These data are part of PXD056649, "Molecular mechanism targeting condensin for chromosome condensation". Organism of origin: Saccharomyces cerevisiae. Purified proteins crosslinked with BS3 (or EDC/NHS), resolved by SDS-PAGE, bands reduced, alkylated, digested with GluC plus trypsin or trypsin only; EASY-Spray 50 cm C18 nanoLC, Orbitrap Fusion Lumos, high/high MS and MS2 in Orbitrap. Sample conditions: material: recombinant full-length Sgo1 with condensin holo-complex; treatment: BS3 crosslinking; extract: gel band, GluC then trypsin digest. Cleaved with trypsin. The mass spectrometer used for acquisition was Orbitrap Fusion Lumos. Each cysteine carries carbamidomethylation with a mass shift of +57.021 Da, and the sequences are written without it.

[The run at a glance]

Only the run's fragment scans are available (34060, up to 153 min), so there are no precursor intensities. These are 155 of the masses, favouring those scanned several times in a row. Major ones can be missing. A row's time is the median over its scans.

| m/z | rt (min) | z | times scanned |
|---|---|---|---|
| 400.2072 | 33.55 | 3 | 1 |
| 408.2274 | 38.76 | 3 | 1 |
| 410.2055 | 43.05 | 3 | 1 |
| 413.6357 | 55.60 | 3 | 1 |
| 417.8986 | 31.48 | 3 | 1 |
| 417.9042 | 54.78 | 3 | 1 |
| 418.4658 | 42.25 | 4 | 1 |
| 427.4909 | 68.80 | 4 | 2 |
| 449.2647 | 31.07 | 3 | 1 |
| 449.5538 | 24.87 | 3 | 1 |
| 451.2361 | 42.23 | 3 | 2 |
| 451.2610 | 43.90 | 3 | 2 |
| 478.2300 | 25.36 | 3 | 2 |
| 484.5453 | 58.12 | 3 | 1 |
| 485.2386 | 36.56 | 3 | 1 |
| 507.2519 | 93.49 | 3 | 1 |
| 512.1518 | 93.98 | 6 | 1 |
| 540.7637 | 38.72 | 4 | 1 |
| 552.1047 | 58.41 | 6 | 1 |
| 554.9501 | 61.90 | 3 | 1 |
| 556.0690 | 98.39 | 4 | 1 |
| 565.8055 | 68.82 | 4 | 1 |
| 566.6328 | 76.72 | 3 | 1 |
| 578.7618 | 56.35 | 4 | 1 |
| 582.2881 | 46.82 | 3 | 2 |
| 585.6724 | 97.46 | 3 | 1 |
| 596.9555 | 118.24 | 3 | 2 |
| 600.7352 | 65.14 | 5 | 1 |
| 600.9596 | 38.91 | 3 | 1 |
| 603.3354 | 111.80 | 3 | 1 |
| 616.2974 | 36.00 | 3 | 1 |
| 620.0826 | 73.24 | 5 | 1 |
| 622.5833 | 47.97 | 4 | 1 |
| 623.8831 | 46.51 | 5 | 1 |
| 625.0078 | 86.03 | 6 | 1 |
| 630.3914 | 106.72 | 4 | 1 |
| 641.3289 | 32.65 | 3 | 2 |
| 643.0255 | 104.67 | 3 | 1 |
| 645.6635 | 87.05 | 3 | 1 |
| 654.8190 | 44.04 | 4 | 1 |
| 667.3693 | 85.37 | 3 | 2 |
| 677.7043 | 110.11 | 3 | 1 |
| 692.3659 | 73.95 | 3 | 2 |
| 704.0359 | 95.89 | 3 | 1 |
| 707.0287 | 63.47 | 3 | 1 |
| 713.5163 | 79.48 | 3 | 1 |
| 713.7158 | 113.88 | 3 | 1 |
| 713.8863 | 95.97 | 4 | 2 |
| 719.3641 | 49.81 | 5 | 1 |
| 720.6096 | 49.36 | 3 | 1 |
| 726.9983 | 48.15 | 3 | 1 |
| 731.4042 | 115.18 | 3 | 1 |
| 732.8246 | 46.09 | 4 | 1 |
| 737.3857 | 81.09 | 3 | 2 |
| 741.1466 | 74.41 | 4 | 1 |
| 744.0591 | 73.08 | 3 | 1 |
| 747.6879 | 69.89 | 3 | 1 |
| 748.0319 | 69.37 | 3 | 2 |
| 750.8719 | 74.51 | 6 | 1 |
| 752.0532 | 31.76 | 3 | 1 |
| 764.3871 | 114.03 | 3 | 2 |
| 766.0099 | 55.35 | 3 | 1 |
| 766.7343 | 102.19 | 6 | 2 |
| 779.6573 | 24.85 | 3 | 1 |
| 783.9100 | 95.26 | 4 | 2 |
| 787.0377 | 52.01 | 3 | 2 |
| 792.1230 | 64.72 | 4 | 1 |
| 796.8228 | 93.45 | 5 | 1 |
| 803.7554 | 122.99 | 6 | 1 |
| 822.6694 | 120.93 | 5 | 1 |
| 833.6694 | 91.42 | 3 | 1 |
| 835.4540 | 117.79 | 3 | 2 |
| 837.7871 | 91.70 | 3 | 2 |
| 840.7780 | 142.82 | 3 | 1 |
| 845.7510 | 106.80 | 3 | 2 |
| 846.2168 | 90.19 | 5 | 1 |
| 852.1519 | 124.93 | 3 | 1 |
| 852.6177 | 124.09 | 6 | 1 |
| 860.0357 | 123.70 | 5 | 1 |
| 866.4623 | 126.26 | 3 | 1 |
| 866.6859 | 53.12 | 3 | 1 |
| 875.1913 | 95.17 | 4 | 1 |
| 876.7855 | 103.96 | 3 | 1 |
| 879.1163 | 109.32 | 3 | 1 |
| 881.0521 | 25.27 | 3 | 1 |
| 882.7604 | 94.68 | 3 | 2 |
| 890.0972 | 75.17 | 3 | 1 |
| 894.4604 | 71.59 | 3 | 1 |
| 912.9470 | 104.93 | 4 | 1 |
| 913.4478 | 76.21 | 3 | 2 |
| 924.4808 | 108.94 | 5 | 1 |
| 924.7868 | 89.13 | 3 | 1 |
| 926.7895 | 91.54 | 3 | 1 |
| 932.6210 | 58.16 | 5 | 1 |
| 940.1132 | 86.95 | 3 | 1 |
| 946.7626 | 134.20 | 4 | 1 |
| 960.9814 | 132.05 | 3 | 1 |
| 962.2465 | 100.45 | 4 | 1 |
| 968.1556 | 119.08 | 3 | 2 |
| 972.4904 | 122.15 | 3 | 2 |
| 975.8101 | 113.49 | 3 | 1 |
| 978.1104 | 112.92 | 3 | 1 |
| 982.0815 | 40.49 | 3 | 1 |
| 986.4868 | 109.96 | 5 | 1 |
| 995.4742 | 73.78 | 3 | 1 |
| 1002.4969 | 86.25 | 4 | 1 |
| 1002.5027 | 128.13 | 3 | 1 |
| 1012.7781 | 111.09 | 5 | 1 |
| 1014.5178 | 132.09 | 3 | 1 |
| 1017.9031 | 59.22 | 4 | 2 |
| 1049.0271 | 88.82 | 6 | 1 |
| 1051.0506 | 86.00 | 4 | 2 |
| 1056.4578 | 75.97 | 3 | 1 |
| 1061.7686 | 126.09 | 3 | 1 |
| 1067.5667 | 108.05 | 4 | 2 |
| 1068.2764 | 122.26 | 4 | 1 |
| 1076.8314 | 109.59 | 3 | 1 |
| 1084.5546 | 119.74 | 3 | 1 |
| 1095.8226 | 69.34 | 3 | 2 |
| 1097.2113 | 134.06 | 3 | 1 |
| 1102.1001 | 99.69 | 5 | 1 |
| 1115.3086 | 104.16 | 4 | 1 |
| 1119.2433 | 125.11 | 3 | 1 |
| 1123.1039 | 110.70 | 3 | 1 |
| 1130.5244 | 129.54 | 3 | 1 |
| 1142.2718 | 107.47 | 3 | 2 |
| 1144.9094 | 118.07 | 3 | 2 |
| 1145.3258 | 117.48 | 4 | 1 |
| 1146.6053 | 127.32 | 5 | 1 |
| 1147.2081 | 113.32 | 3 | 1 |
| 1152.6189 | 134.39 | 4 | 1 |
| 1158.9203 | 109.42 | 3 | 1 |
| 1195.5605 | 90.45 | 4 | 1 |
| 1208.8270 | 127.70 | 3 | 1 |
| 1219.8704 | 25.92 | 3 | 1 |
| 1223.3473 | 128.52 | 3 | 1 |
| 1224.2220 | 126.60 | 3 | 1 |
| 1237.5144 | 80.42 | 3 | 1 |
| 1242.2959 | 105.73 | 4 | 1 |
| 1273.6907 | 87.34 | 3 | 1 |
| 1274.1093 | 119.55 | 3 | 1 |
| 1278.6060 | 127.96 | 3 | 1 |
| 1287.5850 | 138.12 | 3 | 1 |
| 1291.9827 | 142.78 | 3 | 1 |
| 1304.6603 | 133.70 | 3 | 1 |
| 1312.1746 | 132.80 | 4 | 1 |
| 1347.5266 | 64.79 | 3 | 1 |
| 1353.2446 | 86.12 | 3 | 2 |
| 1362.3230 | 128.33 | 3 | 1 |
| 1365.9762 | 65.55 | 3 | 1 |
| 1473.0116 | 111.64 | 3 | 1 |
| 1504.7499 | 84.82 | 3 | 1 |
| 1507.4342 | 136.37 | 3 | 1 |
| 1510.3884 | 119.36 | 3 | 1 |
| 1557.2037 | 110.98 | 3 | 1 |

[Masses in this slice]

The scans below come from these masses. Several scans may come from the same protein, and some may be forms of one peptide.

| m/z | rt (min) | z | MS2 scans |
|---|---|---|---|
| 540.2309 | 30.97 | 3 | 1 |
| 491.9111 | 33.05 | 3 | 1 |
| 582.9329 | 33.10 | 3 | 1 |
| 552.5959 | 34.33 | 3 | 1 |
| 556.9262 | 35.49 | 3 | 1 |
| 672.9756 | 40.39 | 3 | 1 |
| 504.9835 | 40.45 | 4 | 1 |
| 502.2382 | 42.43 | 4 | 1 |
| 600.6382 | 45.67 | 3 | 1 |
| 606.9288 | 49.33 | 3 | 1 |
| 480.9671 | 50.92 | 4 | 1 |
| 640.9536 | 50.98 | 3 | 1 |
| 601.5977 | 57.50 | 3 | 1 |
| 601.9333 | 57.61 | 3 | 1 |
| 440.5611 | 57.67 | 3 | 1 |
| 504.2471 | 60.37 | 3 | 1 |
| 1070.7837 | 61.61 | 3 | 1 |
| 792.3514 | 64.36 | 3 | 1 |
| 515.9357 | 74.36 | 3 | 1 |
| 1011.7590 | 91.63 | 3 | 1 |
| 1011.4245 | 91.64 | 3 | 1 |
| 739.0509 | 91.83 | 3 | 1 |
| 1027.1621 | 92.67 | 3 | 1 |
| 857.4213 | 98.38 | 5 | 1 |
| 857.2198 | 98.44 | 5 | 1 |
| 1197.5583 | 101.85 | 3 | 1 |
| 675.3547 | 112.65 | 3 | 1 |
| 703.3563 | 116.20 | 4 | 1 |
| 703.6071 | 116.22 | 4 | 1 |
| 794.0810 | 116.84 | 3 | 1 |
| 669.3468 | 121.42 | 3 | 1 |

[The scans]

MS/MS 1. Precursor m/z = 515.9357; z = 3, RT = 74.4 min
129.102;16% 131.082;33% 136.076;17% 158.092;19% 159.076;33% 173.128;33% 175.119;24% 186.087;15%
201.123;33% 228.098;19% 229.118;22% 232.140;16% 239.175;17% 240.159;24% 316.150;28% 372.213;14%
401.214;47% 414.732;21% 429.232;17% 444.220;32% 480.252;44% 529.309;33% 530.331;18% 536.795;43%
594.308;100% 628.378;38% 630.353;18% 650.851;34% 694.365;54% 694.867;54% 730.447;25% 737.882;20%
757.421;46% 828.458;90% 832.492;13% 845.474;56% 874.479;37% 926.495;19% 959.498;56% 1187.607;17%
Fragment ions:
175.119 → y1 +R
401.214 → y3 +PE
529.309 → y4 +K
628.378 → y5 +V
757.421 → y6 +E
828.458 → y7 +A
414.732 → y7²⁺
959.498 → y8 +M
480.252 → y8²⁺
536.795 → y9²⁺ +L
1187.607 → y10 +D
594.308 → y10²⁺
650.851 → y11²⁺ +L
694.365 → y12²⁺ +S
737.882 → y13²⁺ +S
159.076 → b2 +AS
158.092 → y1-NH3
228.098 → b3-H2O
131.082 → a2
173.128 → internal SL-CO
201.123 → internal SL
229.118 → internal LD
316.150 → internal SLD
429.232 → internal SLDL
694.867 → y12²⁺ isotope
Match: ASSLDLMAEVKPER, 99%
From: SNF1 protein kinase subunit beta-1 (SIP1, P32578)

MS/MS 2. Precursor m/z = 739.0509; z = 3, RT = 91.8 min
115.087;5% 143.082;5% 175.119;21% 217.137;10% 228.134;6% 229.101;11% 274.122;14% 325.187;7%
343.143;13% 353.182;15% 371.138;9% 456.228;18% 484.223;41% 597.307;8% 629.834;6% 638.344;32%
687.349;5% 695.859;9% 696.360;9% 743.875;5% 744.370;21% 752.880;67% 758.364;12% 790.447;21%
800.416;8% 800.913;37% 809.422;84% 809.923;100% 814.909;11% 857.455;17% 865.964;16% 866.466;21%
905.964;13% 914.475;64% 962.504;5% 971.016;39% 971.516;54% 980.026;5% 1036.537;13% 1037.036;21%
Fragment ions: no ion series assigned
Match: unidentified

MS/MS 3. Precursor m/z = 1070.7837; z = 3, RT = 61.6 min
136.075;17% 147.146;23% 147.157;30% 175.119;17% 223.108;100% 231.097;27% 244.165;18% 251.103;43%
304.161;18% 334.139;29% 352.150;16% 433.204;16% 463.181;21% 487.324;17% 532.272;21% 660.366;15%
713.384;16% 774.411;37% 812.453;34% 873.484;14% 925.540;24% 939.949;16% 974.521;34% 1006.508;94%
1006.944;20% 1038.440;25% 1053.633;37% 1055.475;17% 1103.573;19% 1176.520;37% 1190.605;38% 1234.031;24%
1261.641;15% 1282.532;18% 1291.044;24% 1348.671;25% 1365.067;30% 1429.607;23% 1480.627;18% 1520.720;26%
Fragment ions:
175.119 → y1 +R
304.161 → y2 +E
433.204 → y3 +E
532.272 → y4 +V
660.366 → y5 +K
774.411 → y6 +N
873.484 → y7 +V
974.521 → y8 +T
1103.573 → y9 +E
1190.605 → y10 +S
1261.641 → y11 +A
1348.671 → y12 +S
1520.720 → y14 +GD
939.949 → y17²⁺ +DN(+0.98)K
1176.520 → y21²⁺
1234.031 → y22²⁺ +D
1365.067 → y24²⁺ +FD
1429.607 → y25²⁺ +E
251.103 → b2 +SY
352.150 → b3 +T
1282.532 → y23-H2O²⁺
334.139 → b3-H2O
463.181 → b4-H2O
223.108 → a2
231.097 → internal TE
136.075 → immonium Y
Match: SYTEFDDNEDDDN(+0.98)KGDSASETVNKVEER picked at isotope +1, 50%; alternatively SYTEFDDNEDDDNKGDSASETVNKVEER picked at isotope +2, 30%; alternatively SYTEFDDN(+0.98)EDDDNKGDSASETVNKVEER picked at isotope +1, 10%
The 1 Da shift has two readings: isotope or deamidation.
From: Protein ZDS1 (ZDS1, P50111)

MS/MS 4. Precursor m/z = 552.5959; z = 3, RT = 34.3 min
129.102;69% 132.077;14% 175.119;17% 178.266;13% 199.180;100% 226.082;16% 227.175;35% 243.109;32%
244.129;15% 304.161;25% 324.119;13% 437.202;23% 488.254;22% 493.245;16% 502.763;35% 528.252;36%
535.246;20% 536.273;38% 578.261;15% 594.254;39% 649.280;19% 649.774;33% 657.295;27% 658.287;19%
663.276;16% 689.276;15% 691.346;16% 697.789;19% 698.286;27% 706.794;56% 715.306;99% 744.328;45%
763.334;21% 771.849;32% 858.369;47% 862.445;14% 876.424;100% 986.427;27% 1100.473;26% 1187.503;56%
Fragment ions:
175.119 → y1 +R
304.161 → y2 +E
528.252 → y4 +SH
657.295 → y5 +E
744.328 → y6 +S
858.369 → y7 +N
986.427 → y8 +Q
1100.473 → y9 +N
1187.503 → y10 +S
594.254 → y10²⁺
658.287 → y11²⁺ +Q
715.306 → y12²⁺ +N
771.849 → y13²⁺ +L
227.175 → b2 +IL
649.280 → y11-H2O²⁺
649.774 → y11-NH3²⁺
706.794 → y12-NH3²⁺
763.334 → y13-NH3²⁺
199.180 → a2
243.109 → internal NQ
Match: ILNQSNQNSESHER, 99%
From: SNF1 protein kinase subunit beta-1 (SIP1, P32578)

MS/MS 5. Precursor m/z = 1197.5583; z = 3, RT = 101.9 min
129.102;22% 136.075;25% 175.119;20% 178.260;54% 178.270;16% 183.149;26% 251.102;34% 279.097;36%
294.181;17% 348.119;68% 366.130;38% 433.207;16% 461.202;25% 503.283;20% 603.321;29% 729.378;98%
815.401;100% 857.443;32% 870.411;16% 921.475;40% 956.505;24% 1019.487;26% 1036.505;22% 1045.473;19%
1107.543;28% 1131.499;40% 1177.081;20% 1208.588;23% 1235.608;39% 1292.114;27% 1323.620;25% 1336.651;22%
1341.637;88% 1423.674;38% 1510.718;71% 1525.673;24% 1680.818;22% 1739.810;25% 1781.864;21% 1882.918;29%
Fragment ions:
503.283 → y4
729.378 → y6 +PE
857.443 → y8 +GA
956.505 → y9 +V
1208.588 → y11 +HD
1323.620 → y12 +D
1525.673 → y14 +SD
1739.810 → y16 +TL
870.411 → y16²⁺
1019.487 → y19²⁺ +ANL
1177.081 → y22²⁺ +TTL
279.097 → b2 +DY
366.130 → b3 +S
129.102 → y1-H2O
348.119 → b3-H2O
461.202 → b4-H2O
251.102 → a2
136.075 → immonium Y
Match: DYSLSSAADVNDTTLANLTLSDDHDVGAPEEQVK, 90%
From: SNF1 protein kinase subunit beta-1 (SIP1, P32578)

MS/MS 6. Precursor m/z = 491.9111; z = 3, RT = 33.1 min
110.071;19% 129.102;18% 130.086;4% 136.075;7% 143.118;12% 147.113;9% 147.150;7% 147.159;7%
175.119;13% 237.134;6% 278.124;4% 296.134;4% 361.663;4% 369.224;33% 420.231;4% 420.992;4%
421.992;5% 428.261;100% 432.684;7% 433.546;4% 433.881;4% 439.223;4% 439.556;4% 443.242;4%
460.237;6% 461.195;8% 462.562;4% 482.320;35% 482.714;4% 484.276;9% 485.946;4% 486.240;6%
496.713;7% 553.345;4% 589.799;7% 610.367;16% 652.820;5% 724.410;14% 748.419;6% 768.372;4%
Fragment ions:
175.119 → y1 +R
369.224 → y3 +PP
553.345 → y5 +AI
610.367 → y6 +G
724.410 → y7 +N
589.799 → y11²⁺
439.223 → y12³⁺ +H
296.134 → b3 +ASH
432.684 → b8²⁺
461.195 → b9²⁺ +G
496.713 → b10²⁺ +A
278.124 → b3-H2O
486.240 → precursor-NH3³⁺
110.071 → immonium H
439.556 → y12³⁺ isotope
Match: ASHTSEHNGAIPPR, 99%
From: SNF1 protein kinase subunit beta-1 (SIP1, P32578)

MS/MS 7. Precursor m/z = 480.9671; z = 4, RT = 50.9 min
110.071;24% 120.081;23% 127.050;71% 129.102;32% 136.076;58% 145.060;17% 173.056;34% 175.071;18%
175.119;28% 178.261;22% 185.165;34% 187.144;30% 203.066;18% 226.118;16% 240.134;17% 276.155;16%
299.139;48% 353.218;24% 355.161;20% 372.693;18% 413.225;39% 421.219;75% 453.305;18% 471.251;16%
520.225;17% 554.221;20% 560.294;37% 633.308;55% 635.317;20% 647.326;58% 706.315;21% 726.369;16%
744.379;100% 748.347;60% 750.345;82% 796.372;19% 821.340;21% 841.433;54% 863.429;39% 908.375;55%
Fragment ions:
175.119 → y1 +R
413.225 → y3 +TH
560.294 → y4 +F
647.326 → y5 +S
744.379 → y6 +P
372.693 → y6²⁺
841.433 → y7 +P
421.219 → y7²⁺
173.056 → b2 +GD
726.369 → y6-H2O
145.060 → a2
355.161 → internal PQE
110.071 → immonium H
120.081 → immonium F
Match: GDSDDVHPQEPPSFTHR, 90%
From: SNF1 protein kinase subunit beta-1 (SIP1, P32578)

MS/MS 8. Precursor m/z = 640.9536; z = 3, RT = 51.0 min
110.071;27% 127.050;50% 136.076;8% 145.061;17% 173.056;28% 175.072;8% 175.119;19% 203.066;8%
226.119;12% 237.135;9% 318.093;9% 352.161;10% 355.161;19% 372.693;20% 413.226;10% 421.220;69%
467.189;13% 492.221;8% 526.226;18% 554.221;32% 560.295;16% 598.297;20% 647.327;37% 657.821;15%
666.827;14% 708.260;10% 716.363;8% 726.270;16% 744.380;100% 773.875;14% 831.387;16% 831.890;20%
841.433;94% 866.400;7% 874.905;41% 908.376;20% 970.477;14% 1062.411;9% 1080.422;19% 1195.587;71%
The same neutral mass as scan 7, in a different charge state and at about the same time. Recurring here: scan 7's y1, y3, y4, y5, y6, y6²⁺, y7 and y7²⁺.
Fragment ions:
175.119 → y1 +R
413.226 → y3 +TH
560.295 → y4 +F
647.327 → y5 +S
744.380 → y6 +P
372.693 → y6²⁺
841.433 → y7 +P
421.220 → y7²⁺
970.477 → y8 +E
1195.587 → y10 +PQ
598.297 → y10²⁺
666.827 → y11²⁺ +H
716.363 → y12²⁺ +V
773.875 → y13²⁺ +D
831.387 → y14²⁺ +D
874.905 → y15²⁺ +S
173.056 → b2 +GD
726.270 → b7
1080.422 → b10 +PQE
657.821 → y11-H2O²⁺
708.260 → b7-H2O
467.189 → b9-H2O²⁺
1062.411 → b10-H2O
145.061 → a2
175.072 → internal DS-CO
203.066 → internal DS
226.119 → internal PQ
237.135 → internal VH
318.093 → internal DSD
352.161 → internal DVH
355.161 → internal PQE
492.221 → internal HPQE
110.071 → immonium H
831.890 → y14²⁺ isotope
Match: GDSDDVHPQEPPSFTHR, 99%
From: SNF1 protein kinase subunit beta-1 (SIP1, P32578)

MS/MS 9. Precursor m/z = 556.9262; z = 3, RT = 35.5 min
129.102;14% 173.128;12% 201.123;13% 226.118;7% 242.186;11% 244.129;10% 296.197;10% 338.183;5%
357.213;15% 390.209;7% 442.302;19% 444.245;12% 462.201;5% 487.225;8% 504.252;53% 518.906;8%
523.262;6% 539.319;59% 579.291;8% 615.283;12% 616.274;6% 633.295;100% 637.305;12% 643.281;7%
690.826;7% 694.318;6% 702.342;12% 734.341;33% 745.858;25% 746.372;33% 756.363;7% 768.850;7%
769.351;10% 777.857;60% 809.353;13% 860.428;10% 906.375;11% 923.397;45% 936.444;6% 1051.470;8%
Fragment ions:
390.209 → y3 +NTR
504.252 → y4 +N
633.295 → y5 +E
860.428 → y7 +NI
201.123 → b2 +IS
338.183 → b3 +H
523.262 → b5 +AN
637.305 → b6 +N
809.353 → b8 +N(+0.98)G
923.397 → b9 +N
462.201 → b9²⁺
487.225 → y4-NH3
615.283 → y5-H2O
616.274 → y5-NH3
906.375 → b9-NH3
173.128 → a2
Match: ISHANNN(+0.98)GNIENNTR, 90%
From: SNF1 protein kinase subunit beta-1 (SIP1, P32578)

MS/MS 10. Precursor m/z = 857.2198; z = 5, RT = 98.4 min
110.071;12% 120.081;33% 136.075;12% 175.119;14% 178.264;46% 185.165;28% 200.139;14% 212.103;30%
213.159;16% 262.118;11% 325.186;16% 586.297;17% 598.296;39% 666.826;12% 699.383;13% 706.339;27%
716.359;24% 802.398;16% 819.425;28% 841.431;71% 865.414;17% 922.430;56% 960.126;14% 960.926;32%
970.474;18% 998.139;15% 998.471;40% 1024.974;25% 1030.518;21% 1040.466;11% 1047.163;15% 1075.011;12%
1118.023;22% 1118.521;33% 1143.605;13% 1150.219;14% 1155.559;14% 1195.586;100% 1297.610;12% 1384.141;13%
Against scan 8, the neutral mass is about 2361.22 Da heavier. Shared peaks include that scan's y1, y7, y8, y10, y10²⁺, y11²⁺ and y12²⁺.
Fragment ions:
175.119 → y1 +R
841.431 → y7
970.474 → y8 +E
1195.586 → y10 +PQ
598.296 → y10²⁺
666.826 → y11²⁺ +H
716.359 → y12²⁺ +V
960.926 → y17²⁺
1024.974 → y18²⁺ +K
1118.023 → y20²⁺ +SV
922.430 → y26³⁺
960.126 → y27³⁺ +I
998.139 → y28³⁺ +N
1047.163 → y29³⁺ +F
213.159 → b2 +LV
706.339 → b6
819.425 → b7 +I
1030.518 → b9 +PN
1143.605 → b10 +L
802.398 → b7-NH3
185.165 → a2
212.103 → internal PN
262.118 → internal FN
325.186 → internal IPN
586.297 → internal PNLFN
699.383 → internal PNLFNI
110.071 → immonium H
120.081 → immonium F
136.075 → immonium Y
998.471 → y28³⁺ isotope
1118.521 → y20²⁺ isotope
Match: LVYSNEIPNLFNIGDGSTISVKGDSDDVHPQEPPSFTHR, 90%
From: SNF1 protein kinase subunit beta-1 (SIP1, P32578)

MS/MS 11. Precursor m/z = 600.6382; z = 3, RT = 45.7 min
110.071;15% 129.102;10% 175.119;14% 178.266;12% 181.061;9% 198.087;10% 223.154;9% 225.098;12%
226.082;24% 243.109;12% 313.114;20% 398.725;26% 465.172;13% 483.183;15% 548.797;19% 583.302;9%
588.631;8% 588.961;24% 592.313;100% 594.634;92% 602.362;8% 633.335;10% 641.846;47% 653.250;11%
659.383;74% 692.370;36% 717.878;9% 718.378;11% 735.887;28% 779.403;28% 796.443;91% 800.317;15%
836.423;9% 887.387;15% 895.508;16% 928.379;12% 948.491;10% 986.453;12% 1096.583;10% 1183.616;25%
Fragment ions:
175.119 → y1 +R
602.362 → y5
659.383 → y6 +G
796.443 → y7 +H
398.725 → y7²⁺
895.508 → y8 +V
1096.583 → y10 +SN
548.797 → y10²⁺
1183.616 → y11 +S
592.313 → y11²⁺
641.846 → y12²⁺ +V
692.370 → y13²⁺ +T
735.887 → y14²⁺ +S
779.403 → y15²⁺ +S
836.423 → y16²⁺ +N
243.109 → b2 +QN
583.302 → y11-H2O²⁺
633.335 → y12-NH3²⁺
225.098 → b2-H2O
226.082 → b2-NH3
313.114 → b3-NH3
887.387 → b9-H2O
986.453 → b10-H2O
594.634 → precursor-H2O³⁺
110.071 → immonium H
Match: QNSSTVSSNVHGNTIVR, 99%
From: Chromatin structure-remodeling complex protein RSC30 (RSC30, P38781)

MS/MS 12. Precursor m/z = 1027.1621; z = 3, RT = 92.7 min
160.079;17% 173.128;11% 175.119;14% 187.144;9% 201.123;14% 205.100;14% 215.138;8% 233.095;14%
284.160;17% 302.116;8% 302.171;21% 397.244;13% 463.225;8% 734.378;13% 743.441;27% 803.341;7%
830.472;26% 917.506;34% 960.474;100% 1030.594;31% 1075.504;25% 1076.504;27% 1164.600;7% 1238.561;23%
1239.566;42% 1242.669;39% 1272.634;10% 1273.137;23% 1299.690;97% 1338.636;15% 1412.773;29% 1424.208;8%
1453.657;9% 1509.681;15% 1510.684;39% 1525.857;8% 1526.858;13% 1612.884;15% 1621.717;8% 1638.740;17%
Fragment ions:
175.119 → y1 +R
743.441 → y7
830.472 → y8 +S
917.506 → y9 +S
1030.594 → y10 +L
1242.669 → y12 +PD
1299.690 → y13 +G
1412.773 → y14 +I
1525.857 → y15 +L
1612.884 → y16 +S
1164.600 → y23²⁺
1272.634 → y25²⁺ +SE
233.095 → b2 +MT
302.116 → b3-H2O
205.100 → a2
173.128 → internal SL-CO
201.123 → internal SL
284.160 → internal LST-H2O
302.171 → internal LST
1273.137 → y25²⁺ isotope
1526.858 → y15 isotope
Match: MTSNTSESMTTASHSLIGPDLSSPLSTGIR picked at isotope +1, 90%
From: Uncharacterized protein YGR237C (YGR237C, P50089)

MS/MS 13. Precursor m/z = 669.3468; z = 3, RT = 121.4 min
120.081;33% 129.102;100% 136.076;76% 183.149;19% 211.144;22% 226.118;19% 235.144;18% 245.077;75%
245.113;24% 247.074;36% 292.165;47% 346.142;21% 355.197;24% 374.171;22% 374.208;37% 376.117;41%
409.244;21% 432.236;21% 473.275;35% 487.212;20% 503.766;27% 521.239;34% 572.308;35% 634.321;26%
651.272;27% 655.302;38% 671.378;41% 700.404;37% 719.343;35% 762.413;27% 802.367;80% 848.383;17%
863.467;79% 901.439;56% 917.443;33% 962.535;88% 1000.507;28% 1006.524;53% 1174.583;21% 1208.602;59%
Fragment ions:
245.113 → y2 +PE
1006.524 → y8
503.766 → y8²⁺
487.212 → b4
655.302 → b6 +PA
802.367 → b7 +F
901.439 → b8 +V
1000.507 → b9 +V
355.197 → y3-H2O
374.171 → internal PFE
521.239 → internal PFEF
634.321 → internal PFEFI
762.413 → internal PFEFIK
120.081 → immonium F
Match: HFAMPAFVVPFEFIKPE, 90%
From: Uncharacterized protein YGR237C (YGR237C, P50089)

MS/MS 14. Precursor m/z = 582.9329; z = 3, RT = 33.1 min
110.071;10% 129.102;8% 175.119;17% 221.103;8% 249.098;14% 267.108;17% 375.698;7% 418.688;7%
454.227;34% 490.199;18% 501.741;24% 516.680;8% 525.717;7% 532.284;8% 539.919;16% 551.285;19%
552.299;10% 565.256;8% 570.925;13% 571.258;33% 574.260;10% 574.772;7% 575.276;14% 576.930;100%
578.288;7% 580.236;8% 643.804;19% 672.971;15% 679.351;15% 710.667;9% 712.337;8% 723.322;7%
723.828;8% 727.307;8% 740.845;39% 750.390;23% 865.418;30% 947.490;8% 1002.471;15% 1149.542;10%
Fragment ions:
175.119 → y1 +R
532.284 → y4 +NKD
679.351 → y5 +F
750.390 → y6 +A
375.698 → y6²⁺
865.418 → y7 +D
1002.471 → y8 +H
501.741 → y8²⁺
1149.542 → y9 +F
575.276 → y9²⁺
643.804 → y10²⁺ +H
712.337 → y11²⁺ +H
740.845 → y12²⁺ +G
539.919 → y13³⁺ +H
267.108 → b2 +EH
249.098 → b2-H2O
580.236 → b5-H2O
727.307 → b6-H2O
490.199 → b8-H2O²⁺
525.717 → b9-H2O²⁺
576.930 → precursor-H2O³⁺
110.071 → immonium H
Match: EHGHHFHDAFNKDR, 99%
From: SNF1 protein kinase subunit beta-1 (SIP1, P32578)

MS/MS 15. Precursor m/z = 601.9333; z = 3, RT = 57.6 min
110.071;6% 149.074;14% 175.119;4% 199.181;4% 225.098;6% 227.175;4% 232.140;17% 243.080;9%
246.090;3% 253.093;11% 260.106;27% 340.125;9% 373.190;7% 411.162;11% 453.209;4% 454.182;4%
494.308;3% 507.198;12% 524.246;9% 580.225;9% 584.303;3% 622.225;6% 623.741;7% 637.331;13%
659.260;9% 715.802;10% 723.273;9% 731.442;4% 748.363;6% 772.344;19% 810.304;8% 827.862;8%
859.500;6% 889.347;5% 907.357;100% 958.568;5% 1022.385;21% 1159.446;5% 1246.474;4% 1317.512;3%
Fragment ions:
175.119 → y1 +R
232.140 → y2 +G
507.198 → y4 +CD
622.225 → y5 +D
723.273 → y6 +T
810.304 → y7 +S
907.357 → y8 +P
454.182 → y8²⁺
1022.385 → y9 +D
1159.446 → y10 +H
580.225 → y10²⁺
1246.474 → y11 +S
623.741 → y11²⁺
1317.512 → y12 +A
659.260 → y12²⁺
715.802 → y13²⁺ +L
772.344 → y14²⁺ +L
260.106 → b2 +MQ
373.190 → b3 +L
889.347 → y8-H2O
827.862 → y15-NH3²⁺
243.080 → b2-NH3
199.181 → internal LL-CO
225.098 → internal SH
227.175 → internal LL
253.093 → internal HD
340.125 → internal SHD
411.162 → internal ASHD
110.071 → immonium H
Match: MQLLASHDPSTDCDGR picked at isotope +1, 99%
From: SNF1 protein kinase subunit beta-1 (SIP1, P32578)

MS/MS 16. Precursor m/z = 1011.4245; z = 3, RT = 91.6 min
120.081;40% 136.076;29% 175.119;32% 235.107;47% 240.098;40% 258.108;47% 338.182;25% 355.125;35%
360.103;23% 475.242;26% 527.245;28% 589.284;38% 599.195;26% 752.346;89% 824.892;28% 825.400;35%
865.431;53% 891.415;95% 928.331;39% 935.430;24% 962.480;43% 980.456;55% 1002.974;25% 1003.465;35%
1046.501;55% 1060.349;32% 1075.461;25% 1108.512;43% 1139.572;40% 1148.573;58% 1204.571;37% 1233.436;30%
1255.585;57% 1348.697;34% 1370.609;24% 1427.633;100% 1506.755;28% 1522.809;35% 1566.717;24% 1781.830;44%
Fragment ions:
175.119 → y1 +R
338.182 → y2 +Y
475.242 → y3 +H
589.284 → y4 +N
752.346 → y5 +Y
865.431 → y6 +I
980.456 → y7 +D
1108.512 → y8 +Q
1255.585 → y9 +F
1370.609 → y10 +D
1427.633 → y11 +G
1781.830 → y15
891.415 → y15²⁺
240.098 → b2-NH3
355.125 → b3-NH3
599.195 → b5-NH3
928.331 → b8-H2O
1060.349 → b9-NH3
1233.436 → b11-H2O
360.103 → internal DED
527.245 → internal PGSIGD
120.081 → immonium F
136.076 → immonium Y
Match: QQDEDSENMSSPGSIGDFQDIYNHYR, 90%
From: Protein ZDS1 (ZDS1, P50111)

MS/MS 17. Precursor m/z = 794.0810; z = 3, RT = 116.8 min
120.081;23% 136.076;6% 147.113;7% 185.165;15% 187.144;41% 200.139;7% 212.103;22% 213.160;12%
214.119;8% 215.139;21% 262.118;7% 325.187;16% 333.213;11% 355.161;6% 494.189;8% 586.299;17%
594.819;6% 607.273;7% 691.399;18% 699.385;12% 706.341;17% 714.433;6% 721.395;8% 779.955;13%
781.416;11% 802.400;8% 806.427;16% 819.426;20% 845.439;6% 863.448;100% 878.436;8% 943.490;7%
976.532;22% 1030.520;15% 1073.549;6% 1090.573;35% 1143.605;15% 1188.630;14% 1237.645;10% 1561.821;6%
Relative to scan 10, this peptide measures about 1901.84 Da lighter. Recurring here: scan 10's b2, b6, b7, b9 and b10.
Fragment ions:
147.113 → y1 +K
333.213 → y3 +SV
691.399 → y7
806.427 → y8 +D
863.448 → y9 +G
976.532 → y10 +I
1090.573 → y11 +N
1237.645 → y12 +F
1561.821 → y15 +PNL
781.416 → y15²⁺
213.160 → b2 +LV
706.341 → b6
819.426 → b7 +I
1030.520 → b9 +PN
1143.605 → b10 +L
215.139 → y4-NH3²⁺
845.439 → y9-H2O
1073.549 → y11-NH3
802.400 → b7-NH3
185.165 → a2
212.103 → internal PN
262.118 → internal FN
325.187 → internal IPN
494.189 → internal YSNE
586.299 → internal PNLFN
699.385 → internal PNLFNI
120.081 → immonium F
136.076 → immonium Y
Match: LVYSNEIPNLFNIGDGSTISVK, 99%
From: SNF1 protein kinase subunit beta-1 (SIP1, P32578)

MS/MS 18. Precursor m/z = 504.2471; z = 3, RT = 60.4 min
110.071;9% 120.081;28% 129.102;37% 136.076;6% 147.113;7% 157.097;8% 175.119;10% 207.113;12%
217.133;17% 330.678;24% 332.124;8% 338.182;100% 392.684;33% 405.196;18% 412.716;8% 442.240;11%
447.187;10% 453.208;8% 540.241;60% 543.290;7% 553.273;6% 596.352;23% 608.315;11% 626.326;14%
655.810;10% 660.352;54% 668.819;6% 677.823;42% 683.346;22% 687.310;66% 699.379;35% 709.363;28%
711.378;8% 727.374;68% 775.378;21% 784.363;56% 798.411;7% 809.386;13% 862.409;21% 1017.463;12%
Fragment ions:
175.119 → y1 +R
338.182 → y2 +Y
453.208 → y3 +D
540.241 → y4 +S
687.310 → y5 +F
784.363 → y6 +P
392.684 → y6²⁺
677.823 → y11²⁺
157.097 → b2 +GV
442.240 → b4 +ER
626.326 → b6 +PS
727.374 → b7 +T
412.716 → b8²⁺ +P
668.819 → b12²⁺
608.315 → b6-H2O
709.363 → b7-H2O
129.102 → a2
699.379 → a7
447.187 → internal PFSD
120.081 → immonium F
136.076 → immonium Y
Match: GVERPSTPFSDYR, 99%
From: SNF1 protein kinase subunit beta-1 (SIP1, P32578)

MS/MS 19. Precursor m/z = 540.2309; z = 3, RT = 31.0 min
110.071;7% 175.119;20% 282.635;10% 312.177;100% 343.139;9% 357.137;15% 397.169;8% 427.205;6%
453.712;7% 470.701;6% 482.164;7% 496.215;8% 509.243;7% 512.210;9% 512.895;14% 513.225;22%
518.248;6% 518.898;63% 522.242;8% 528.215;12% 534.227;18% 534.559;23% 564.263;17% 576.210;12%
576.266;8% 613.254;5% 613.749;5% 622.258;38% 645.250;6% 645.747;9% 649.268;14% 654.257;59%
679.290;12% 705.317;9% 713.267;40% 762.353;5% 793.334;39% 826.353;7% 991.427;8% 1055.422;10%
Fragment ions:
175.119 → y1 +R
312.177 → y2 +H
427.205 → y3 +D
564.263 → y4 +H
282.635 → y4²⁺
679.290 → y5 +D
793.334 → y6 +N
397.169 → y6²⁺
453.712 → y7²⁺ +I
522.242 → y8²⁺ +H
576.210 → b4
713.267 → b5 +H
357.137 → b5²⁺
826.353 → b6 +I
470.701 → b7²⁺ +N
1055.422 → b8 +D
528.215 → b8²⁺
654.257 → b10²⁺ +HD
512.210 → b4-CH4SO
649.268 → b5-CH4SO
762.353 → b6-CH4SO
991.427 → b8-CH4SO
645.250 → b10-H2O²⁺
645.747 → b10-NH3²⁺
518.898 → precursor-CH4SO³⁺
534.227 → precursor-H2O³⁺
534.559 → precursor-NH3³⁺
482.164 → internal NDHD
110.071 → immonium H
Match: (+42.01)-M(+15.99)DRDHINDHDHR, 99%
From: Protein SNA3 (SNA3, P14359)

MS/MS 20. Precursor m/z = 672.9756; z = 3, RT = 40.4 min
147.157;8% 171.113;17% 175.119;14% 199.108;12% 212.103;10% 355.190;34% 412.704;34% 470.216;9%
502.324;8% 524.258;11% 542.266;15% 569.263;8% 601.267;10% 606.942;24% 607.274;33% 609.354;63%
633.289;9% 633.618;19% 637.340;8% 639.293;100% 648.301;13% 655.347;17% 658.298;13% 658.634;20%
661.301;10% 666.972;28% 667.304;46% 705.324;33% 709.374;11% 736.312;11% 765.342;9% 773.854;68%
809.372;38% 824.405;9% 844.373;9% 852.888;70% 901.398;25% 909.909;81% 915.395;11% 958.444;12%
Fragment ions:
175.119 → y1 +R
709.374 → y5
355.190 → y5²⁺
824.405 → y6 +D
412.704 → y6²⁺
470.216 → y7²⁺ +D
648.301 → y10²⁺ +LNE
705.324 → y11²⁺ +N
773.854 → y12²⁺ +H
809.372 → y13²⁺ +A
852.888 → y14²⁺ +S
909.909 → y15²⁺ +N
606.942 → y15³⁺
958.444 → y16²⁺ +P
199.108 → b2 +TP
736.312 → b13²⁺
639.293 → y10-H2O²⁺
765.342 → y12-NH3²⁺
844.373 → y14-NH3²⁺
901.398 → y15-NH3²⁺
171.113 → a2
666.972 → precursor-H2O³⁺
667.304 → precursor-NH3³⁺
212.103 → internal PN
607.274 → y15³⁺ isotope
Match: TPNSAHNLNEDDYNTRR, 99%
From: Cytokinesis protein 2 (HOF1, Q05080)

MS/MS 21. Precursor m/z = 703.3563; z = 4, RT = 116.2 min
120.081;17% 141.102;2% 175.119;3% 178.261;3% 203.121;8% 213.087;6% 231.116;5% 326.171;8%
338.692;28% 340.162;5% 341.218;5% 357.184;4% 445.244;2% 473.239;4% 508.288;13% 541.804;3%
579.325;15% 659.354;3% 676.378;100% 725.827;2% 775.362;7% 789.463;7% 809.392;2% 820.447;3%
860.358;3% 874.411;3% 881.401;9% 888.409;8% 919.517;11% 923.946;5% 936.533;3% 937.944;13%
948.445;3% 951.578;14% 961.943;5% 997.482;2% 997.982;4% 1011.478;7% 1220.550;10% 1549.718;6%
Fragment ions:
175.119 → y1 +R
508.288 → y4 +GIY
579.325 → y5 +A
676.378 → y6 +P
338.692 → y6²⁺
789.463 → y7 +L
936.533 → y8 +F
231.116 → b2 +MV
860.358 → b7
725.827 → b11²⁺
1549.718 → b12 +V
775.362 → b12²⁺
881.401 → b14²⁺ +PD
937.944 → b15²⁺ +L
1011.478 → b16²⁺ +F
659.354 → y6-NH3
203.121 → a2
213.087 → internal PD
326.171 → internal PDL
473.239 → internal PDLF
120.081 → immonium F
Match: MVYDDVHKEWFVPDLFLPAGIYR, 99%
From: SNF1 protein kinase subunit beta-1 (SIP1, P32578)

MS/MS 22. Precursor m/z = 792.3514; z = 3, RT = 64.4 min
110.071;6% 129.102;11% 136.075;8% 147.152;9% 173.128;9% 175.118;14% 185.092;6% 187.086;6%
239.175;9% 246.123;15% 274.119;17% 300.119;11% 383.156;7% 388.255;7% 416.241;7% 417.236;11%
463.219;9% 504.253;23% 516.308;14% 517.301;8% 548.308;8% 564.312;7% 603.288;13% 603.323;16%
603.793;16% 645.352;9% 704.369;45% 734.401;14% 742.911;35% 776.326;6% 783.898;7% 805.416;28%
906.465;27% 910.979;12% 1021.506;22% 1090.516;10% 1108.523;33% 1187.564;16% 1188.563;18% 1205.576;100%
Fragment ions:
175.118 → y1 +R
504.253 → y4 +NNT
603.323 → y5 +V
704.369 → y6 +T
805.416 → y7 +T
906.465 → y8 +T
1108.523 → y10 +SD
1205.576 → y11 +P
603.288 → y11²⁺
274.119 → b2 +SW
1090.516 → y10-H2O
1187.564 → y11-H2O
776.326 → b8-H2O
246.123 → a2
185.092 → internal PS
300.119 → internal PSD
603.793 → y11²⁺ isotope
1188.563 → y11-H2O isotope
Match: SWSGTTSSSASMPSDTTTVNNTR, 90%
From: Protein ZDS1 (ZDS1, P50111)

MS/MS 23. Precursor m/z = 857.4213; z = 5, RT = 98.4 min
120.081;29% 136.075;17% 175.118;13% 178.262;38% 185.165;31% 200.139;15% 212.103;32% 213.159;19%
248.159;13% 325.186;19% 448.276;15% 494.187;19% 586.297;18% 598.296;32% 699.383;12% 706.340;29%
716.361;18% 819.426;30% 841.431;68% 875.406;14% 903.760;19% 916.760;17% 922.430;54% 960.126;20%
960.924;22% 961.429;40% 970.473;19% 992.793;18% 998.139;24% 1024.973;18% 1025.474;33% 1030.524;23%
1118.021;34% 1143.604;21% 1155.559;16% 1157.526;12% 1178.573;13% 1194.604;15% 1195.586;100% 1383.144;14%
Fragment ions:
175.118 → y1 +R
841.431 → y7
970.473 → y8 +E
1195.586 → y10 +PQ
598.296 → y10²⁺
716.361 → y12²⁺ +VH
960.924 → y17²⁺
1024.973 → y18²⁺ +K
1118.021 → y20²⁺ +SV
1383.144 → y26²⁺
922.430 → y26³⁺
960.126 → y27³⁺ +I
998.139 → y28³⁺ +N
213.159 → b2 +LV
706.340 → b6
819.426 → b7 +I
1030.524 → b9 +PN
1143.604 → b10 +L
185.165 → a2
212.103 → internal PN
325.186 → internal IPN
494.187 → internal YSNE
586.297 → internal PNLFN
699.383 → internal PNLFNI
120.081 → immonium F
136.075 → immonium Y
961.429 → y17²⁺ isotope
1025.474 → y18²⁺ isotope
Match: LVYSNEIPNLFNIGDGSTISVKGDSDDVHPQEPPSFTHR picked at isotope +1, 90%
From: SNF1 protein kinase subunit beta-1 (SIP1, P32578)

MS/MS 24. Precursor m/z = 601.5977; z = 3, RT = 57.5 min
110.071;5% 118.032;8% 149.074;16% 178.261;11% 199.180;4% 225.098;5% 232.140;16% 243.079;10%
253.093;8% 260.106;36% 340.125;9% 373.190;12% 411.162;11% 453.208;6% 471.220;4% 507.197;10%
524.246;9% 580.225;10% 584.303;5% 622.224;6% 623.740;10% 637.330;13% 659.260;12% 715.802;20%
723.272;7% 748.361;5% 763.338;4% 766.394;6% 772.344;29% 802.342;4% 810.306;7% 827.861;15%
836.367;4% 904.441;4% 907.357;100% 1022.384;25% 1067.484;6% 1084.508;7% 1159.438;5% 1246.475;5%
Fragment ions:
232.140 → y2 +GR
507.197 → y4 +CD
622.224 → y5 +D
723.272 → y6 +T
810.306 → y7 +S
907.357 → y8 +P
1022.384 → y9 +D
1159.438 → y10 +H
580.225 → y10²⁺
1246.475 → y11 +S
623.740 → y11²⁺
659.260 → y12²⁺ +A
715.802 → y13²⁺ +L
772.344 → y14²⁺ +L
836.367 → y15²⁺ +Q
260.106 → b2 +MQ
373.190 → b3 +L
763.338 → y14-H2O²⁺
827.861 → y15-NH3²⁺
243.079 → b2-NH3
225.098 → internal SH
253.093 → internal HD
340.125 → internal SHD
411.162 → internal ASHD
110.071 → immonium H
Match: MQLLASHDPSTDCDGR, 99%
From: SNF1 protein kinase subunit beta-1 (SIP1, P32578)

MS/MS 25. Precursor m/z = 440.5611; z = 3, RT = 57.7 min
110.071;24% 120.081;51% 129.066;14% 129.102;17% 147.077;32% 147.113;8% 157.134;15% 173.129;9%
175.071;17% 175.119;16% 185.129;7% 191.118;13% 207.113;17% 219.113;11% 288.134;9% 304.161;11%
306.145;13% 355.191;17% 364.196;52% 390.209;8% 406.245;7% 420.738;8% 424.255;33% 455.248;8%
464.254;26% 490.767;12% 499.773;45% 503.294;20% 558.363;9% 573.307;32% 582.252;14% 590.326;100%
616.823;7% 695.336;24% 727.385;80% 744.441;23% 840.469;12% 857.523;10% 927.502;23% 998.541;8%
Fragment ions:
175.119 → y1 +R
390.209 → y3 +QS
503.294 → y4 +L
590.326 → y5 +S
727.385 → y6 +H
364.196 → y6²⁺
840.469 → y7 +L
420.738 → y7²⁺
927.502 → y8 +S
464.254 → y8²⁺
998.541 → y9 +A
499.773 → y9²⁺
573.307 → y10²⁺ +F
616.823 → y11²⁺ +S
175.071 → b2 +SS
355.191 → y6-H2O²⁺
455.248 → y8-H2O²⁺
490.767 → y9-H2O²⁺
147.077 → a2
191.118 → internal FA-CO
219.113 → internal FA
288.134 → internal SFA-H2O
306.145 → internal SFA
110.071 → immonium H
120.081 → immonium F
Match: SSFASLHSLQSR, 99%
From: SNF1 protein kinase subunit beta-1 (SIP1, P32578)

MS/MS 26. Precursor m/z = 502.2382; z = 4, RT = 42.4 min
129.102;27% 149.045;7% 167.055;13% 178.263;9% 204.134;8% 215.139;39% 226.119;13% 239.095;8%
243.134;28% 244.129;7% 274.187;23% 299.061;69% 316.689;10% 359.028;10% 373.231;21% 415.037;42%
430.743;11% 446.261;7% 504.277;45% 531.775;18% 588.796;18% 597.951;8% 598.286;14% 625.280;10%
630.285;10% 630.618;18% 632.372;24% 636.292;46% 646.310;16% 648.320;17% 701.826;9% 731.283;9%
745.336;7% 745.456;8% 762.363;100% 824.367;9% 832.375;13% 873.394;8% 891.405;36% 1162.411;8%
Fragment ions:
274.187 → y2 +VR
504.277 → y4 +TE
632.372 → y5 +K
316.689 → y5²⁺
745.456 → y6 +L
373.231 → y6²⁺
430.743 → y7²⁺ +D
531.775 → y9²⁺ +SD
588.796 → y10²⁺ +N
646.310 → y11²⁺ +D
832.375 → y14²⁺ +DEQ
597.951 → y15³⁺ +K
636.292 → y16³⁺ +D
244.129 → y4-NH3²⁺
701.826 → y12-NH3²⁺
598.286 → y15³⁺ isotope
Match: VDKDEQDNSDDLKTEVR, 99%
From: Uncharacterized protein YGR237C (YGR237C, P50089)

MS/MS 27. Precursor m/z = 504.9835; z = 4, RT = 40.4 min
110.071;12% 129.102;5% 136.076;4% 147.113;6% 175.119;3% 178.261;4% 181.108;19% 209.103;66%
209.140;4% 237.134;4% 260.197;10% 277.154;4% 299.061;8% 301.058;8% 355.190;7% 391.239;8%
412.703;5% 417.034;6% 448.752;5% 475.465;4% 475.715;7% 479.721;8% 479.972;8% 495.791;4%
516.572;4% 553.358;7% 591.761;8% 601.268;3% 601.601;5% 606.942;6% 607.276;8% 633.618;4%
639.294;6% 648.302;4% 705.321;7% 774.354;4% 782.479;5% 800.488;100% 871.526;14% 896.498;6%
The same neutral mass as scan 20, at another charge and at about the same time. The peaks in common include that scan's y1, y5²⁺, y6²⁺, y10²⁺, y11²⁺ and y15³⁺.
Fragment ions:
175.119 → y1 +R
355.190 → y5²⁺
412.703 → y6²⁺ +D
591.761 → y9²⁺ +NED
648.302 → y10²⁺ +L
705.321 → y11²⁺ +N
606.942 → y15³⁺
639.294 → y16³⁺ +P
479.721 → y16⁴⁺
110.071 → immonium H
136.076 → immonium Y
479.972 → y16⁴⁺ isotope
607.276 → y15³⁺ isotope
Match: TPNSAHNLNEDDYNTRR, 90%
From: Cytokinesis protein 2 (HOF1, Q05080)

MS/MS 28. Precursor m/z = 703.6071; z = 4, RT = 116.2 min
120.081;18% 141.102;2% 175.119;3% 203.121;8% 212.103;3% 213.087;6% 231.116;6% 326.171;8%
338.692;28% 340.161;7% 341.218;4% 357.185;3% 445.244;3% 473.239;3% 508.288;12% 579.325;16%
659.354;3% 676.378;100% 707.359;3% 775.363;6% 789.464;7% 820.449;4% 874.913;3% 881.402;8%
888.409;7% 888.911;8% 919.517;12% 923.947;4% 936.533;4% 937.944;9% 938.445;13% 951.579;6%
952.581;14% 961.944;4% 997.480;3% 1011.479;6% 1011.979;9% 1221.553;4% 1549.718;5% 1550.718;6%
Fragment ions:
175.119 → y1 +R
508.288 → y4 +GIY
579.325 → y5 +A
676.378 → y6 +P
338.692 → y6²⁺
789.464 → y7 +L
936.533 → y8 +F
231.116 → b2 +MV
1549.718 → b12
775.363 → b12²⁺
881.402 → b14²⁺ +PD
937.944 → b15²⁺ +L
1011.479 → b16²⁺ +F
659.354 → y6-NH3
203.121 → a2
213.087 → internal PD
326.171 → internal PDL
473.239 → internal PDLF
120.081 → immonium F
938.445 → b15²⁺ isotope
1011.979 → b16²⁺ isotope
1550.718 → b12 isotope
Match: MVYDDVHKEWFVPDLFLPAGIYR picked at isotope +1, 90%
From: SNF1 protein kinase subunit beta-1 (SIP1, P32578)

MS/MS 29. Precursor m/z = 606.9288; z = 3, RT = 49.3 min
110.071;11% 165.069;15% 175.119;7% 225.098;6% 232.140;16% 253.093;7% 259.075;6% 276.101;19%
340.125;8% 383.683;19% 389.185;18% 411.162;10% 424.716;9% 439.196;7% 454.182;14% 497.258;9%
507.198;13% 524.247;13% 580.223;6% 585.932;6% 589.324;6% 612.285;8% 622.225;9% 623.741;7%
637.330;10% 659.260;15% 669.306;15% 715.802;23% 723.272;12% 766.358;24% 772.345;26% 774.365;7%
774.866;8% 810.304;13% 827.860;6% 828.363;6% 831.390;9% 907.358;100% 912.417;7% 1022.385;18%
Relative to scan 24, the neutral mass is about 15.99 Da heavier. Recurring here: scan 24's y7, y8, y9, y10²⁺, y11²⁺, y12²⁺, y13²⁺ and y14²⁺. Shifted by that mass: scan 24's b2 to 276.101, b3 to 389.185.
Fragment ions:
175.119 → y1 +R
232.140 → y2 +G
507.198 → y4 +CD
622.225 → y5 +D
723.272 → y6 +T
810.304 → y7 +S
907.358 → y8 +P
454.182 → y8²⁺
1022.385 → y9 +D
580.223 → y10²⁺ +H
623.741 → y11²⁺ +S
659.260 → y12²⁺ +A
715.802 → y13²⁺ +L
772.345 → y14²⁺ +L
276.101 → b2 +M(+15.99)Q
389.185 → b3 +L
912.417 → b8
827.860 → y15-NH3²⁺
259.075 → b2-NH3
225.098 → internal SH
253.093 → internal HD
340.125 → internal SHD
411.162 → internal ASHD
110.071 → immonium H
828.363 → y15-NH3²⁺ isotope
Match: M(+15.99)QLLASHDPSTDCDGR, 99%
From: SNF1 protein kinase subunit beta-1 (SIP1, P32578)
Looks chimeric with: PSHFDTVQLHAGQENPGDNAHR, charge 4, m/z 607.53; its peaks: y4 497.258, y5 612.285, y6 669.306, y7 766.358

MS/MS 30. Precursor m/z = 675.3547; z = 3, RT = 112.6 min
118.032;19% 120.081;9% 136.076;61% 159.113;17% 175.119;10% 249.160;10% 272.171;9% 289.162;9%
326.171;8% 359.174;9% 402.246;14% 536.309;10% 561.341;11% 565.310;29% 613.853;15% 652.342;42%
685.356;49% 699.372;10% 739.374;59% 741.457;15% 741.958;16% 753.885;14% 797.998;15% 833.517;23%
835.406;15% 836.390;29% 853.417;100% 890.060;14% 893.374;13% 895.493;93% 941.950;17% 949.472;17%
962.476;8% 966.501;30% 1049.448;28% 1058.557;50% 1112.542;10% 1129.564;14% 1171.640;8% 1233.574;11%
Fragment ions:
175.119 → y1 +R
289.162 → y2 +N
402.246 → y3 +L
565.310 → y4 +Y
652.342 → y5 +S
739.374 → y6 +S
853.417 → y7 +N
966.501 → y8 +L
1129.564 → y9 +Y
685.356 → b6
895.493 → b8 +PI
1058.557 → b9 +Y
1171.640 → b10 +L
835.406 → y7-H2O
836.390 → y7-NH3
949.472 → y8-NH3
1112.542 → y9-NH3
326.171 → internal PDL
536.309 → internal PDLPI
699.372 → internal PDLPIY
136.076 → immonium Y
Match: YPVPDLPIYLNSSYLNR, 99%
From: SNF1 protein kinase subunit beta-1 (SIP1, P32578)

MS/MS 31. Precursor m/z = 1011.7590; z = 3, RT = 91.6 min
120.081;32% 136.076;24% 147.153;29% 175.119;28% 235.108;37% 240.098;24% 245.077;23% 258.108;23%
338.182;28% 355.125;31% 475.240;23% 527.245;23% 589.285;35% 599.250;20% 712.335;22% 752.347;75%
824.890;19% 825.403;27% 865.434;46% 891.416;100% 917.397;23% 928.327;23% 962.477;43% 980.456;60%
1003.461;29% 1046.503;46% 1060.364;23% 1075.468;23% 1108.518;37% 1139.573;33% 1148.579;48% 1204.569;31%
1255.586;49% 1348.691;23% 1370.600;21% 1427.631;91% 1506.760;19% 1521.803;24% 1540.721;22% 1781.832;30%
Fragment ions:
175.119 → y1 +R
338.182 → y2 +Y
475.240 → y3 +H
589.285 → y4 +N
752.347 → y5 +Y
865.434 → y6 +I
980.456 → y7 +D
1108.518 → y8 +Q
1255.586 → y9 +F
1370.600 → y10 +D
1427.631 → y11 +G
1540.721 → y12 +I
1781.832 → y15 +PGS
891.416 → y15²⁺
240.098 → b2-NH3
355.125 → b3-NH3
928.327 → b8-H2O
1060.364 → b9-NH3
245.077 → internal DE
527.245 → internal PGSIGD
120.081 → immonium F
136.076 → immonium Y
Match: QQDEDSENMSSPGSIGDFQDIYNHYR picked at isotope +1, 98%
From: Protein ZDS1 (ZDS1, P50111)

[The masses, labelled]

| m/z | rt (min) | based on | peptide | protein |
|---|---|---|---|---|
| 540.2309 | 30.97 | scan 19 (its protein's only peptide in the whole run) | (+42.01)-M(+15.99)DRDHINDHDHR | SNA3 (rests on one peptide) |
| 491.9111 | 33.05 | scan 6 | ASHTSEHNGAIPPR | SIP1 |
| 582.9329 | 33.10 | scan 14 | EHGHHFHDAFNKDR | SIP1 |
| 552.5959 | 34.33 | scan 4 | ILNQSNQNSESHER | SIP1 |
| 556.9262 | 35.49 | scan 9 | ISHANNN(+0.98)GNIENNTR | SIP1 |
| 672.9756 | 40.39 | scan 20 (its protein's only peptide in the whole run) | TPNSAHNLNEDDYNTRR | HOF1 (rests on one peptide) |
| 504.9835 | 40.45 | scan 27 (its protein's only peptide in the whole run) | TPNSAHNLNEDDYNTRR | HOF1 (rests on one peptide) |
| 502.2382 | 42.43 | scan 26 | VDKDEQDNSDDLKTEVR | YGR237C |
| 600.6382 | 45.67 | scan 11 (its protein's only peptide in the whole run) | QNSSTVSSNVHGNTIVR | RSC30 (rests on one peptide) |
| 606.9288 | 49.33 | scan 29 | M(+15.99)QLLASHDPSTDCDGR | SIP1 |
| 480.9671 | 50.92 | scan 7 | GDSDDVHPQEPPSFTHR | SIP1 |
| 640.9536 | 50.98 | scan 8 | GDSDDVHPQEPPSFTHR | SIP1 |
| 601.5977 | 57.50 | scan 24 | MQLLASHDPSTDCDGR | SIP1 |
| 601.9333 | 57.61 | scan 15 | MQLLASHDPSTDCDGR picked at isotope +1 | SIP1 |
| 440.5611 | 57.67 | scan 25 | SSFASLHSLQSR | SIP1 |
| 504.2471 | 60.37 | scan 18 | GVERPSTPFSDYR | SIP1 |
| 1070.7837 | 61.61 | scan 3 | SYTEFDDNEDDDN(+0.98)KGDSASETVNKVEER picked at isotope +1 (uncertain) | ZDS1 |
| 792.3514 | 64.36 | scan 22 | SWSGTTSSSASMPSDTTTVNNTR | ZDS1 |
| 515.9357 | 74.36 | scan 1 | ASSLDLMAEVKPER | SIP1 |
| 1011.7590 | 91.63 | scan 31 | QQDEDSENMSSPGSIGDFQDIYNHYR picked at isotope +1 | ZDS1 |
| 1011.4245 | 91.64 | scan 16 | QQDEDSENMSSPGSIGDFQDIYNHYR | ZDS1 |
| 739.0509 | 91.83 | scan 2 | not assigned | - |
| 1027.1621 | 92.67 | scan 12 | MTSNTSESMTTASHSLIGPDLSSPLSTGIR picked at isotope +1 | YGR237C |
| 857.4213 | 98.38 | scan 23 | LVYSNEIPNLFNIGDGSTISVKGDSDDVHPQEPPSFTHR picked at isotope +1 | SIP1 |
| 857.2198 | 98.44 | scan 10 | LVYSNEIPNLFNIGDGSTISVKGDSDDVHPQEPPSFTHR | SIP1 |
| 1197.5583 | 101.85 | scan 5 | DYSLSSAADVNDTTLANLTLSDDHDVGAPEEQVK | SIP1 |
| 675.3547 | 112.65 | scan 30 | YPVPDLPIYLNSSYLNR | SIP1 |
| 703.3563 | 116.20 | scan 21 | MVYDDVHKEWFVPDLFLPAGIYR | SIP1 |
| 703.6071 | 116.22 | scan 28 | MVYDDVHKEWFVPDLFLPAGIYR picked at isotope +1 | SIP1 |
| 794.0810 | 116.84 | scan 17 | LVYSNEIPNLFNIGDGSTISVK | SIP1 |
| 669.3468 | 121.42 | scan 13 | HFAMPAFVVPFEFIKPE | YGR237C |

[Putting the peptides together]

- Scans 1, 4, 5, 6, 7, 8, 9, 10, 14, 15, 17, 18, 21, 23, 24, 25, 28, 29 and 30: 14 peptides of SNF1 protein kinase subunit beta-1 (SIP1, P32578). These scans cover residues 17-30, 50-79, 97-130, 309-323, 384-395, 507-529, 611-623, 642-694 and 726-756 of its 815 residues.
- Scans 3, 16, 22 and 31: 3 peptides of Protein ZDS1 (ZDS1, P50111). These scans cover residues 76-98, 240-267 and 417-442 of its 915 residues.
- Scans 12, 13 and 26: 3 peptides of Uncharacterized protein YGR237C (YGR237C, P50089). These scans cover residues 396-425, 508-524 and 531-547 of its 785 residues.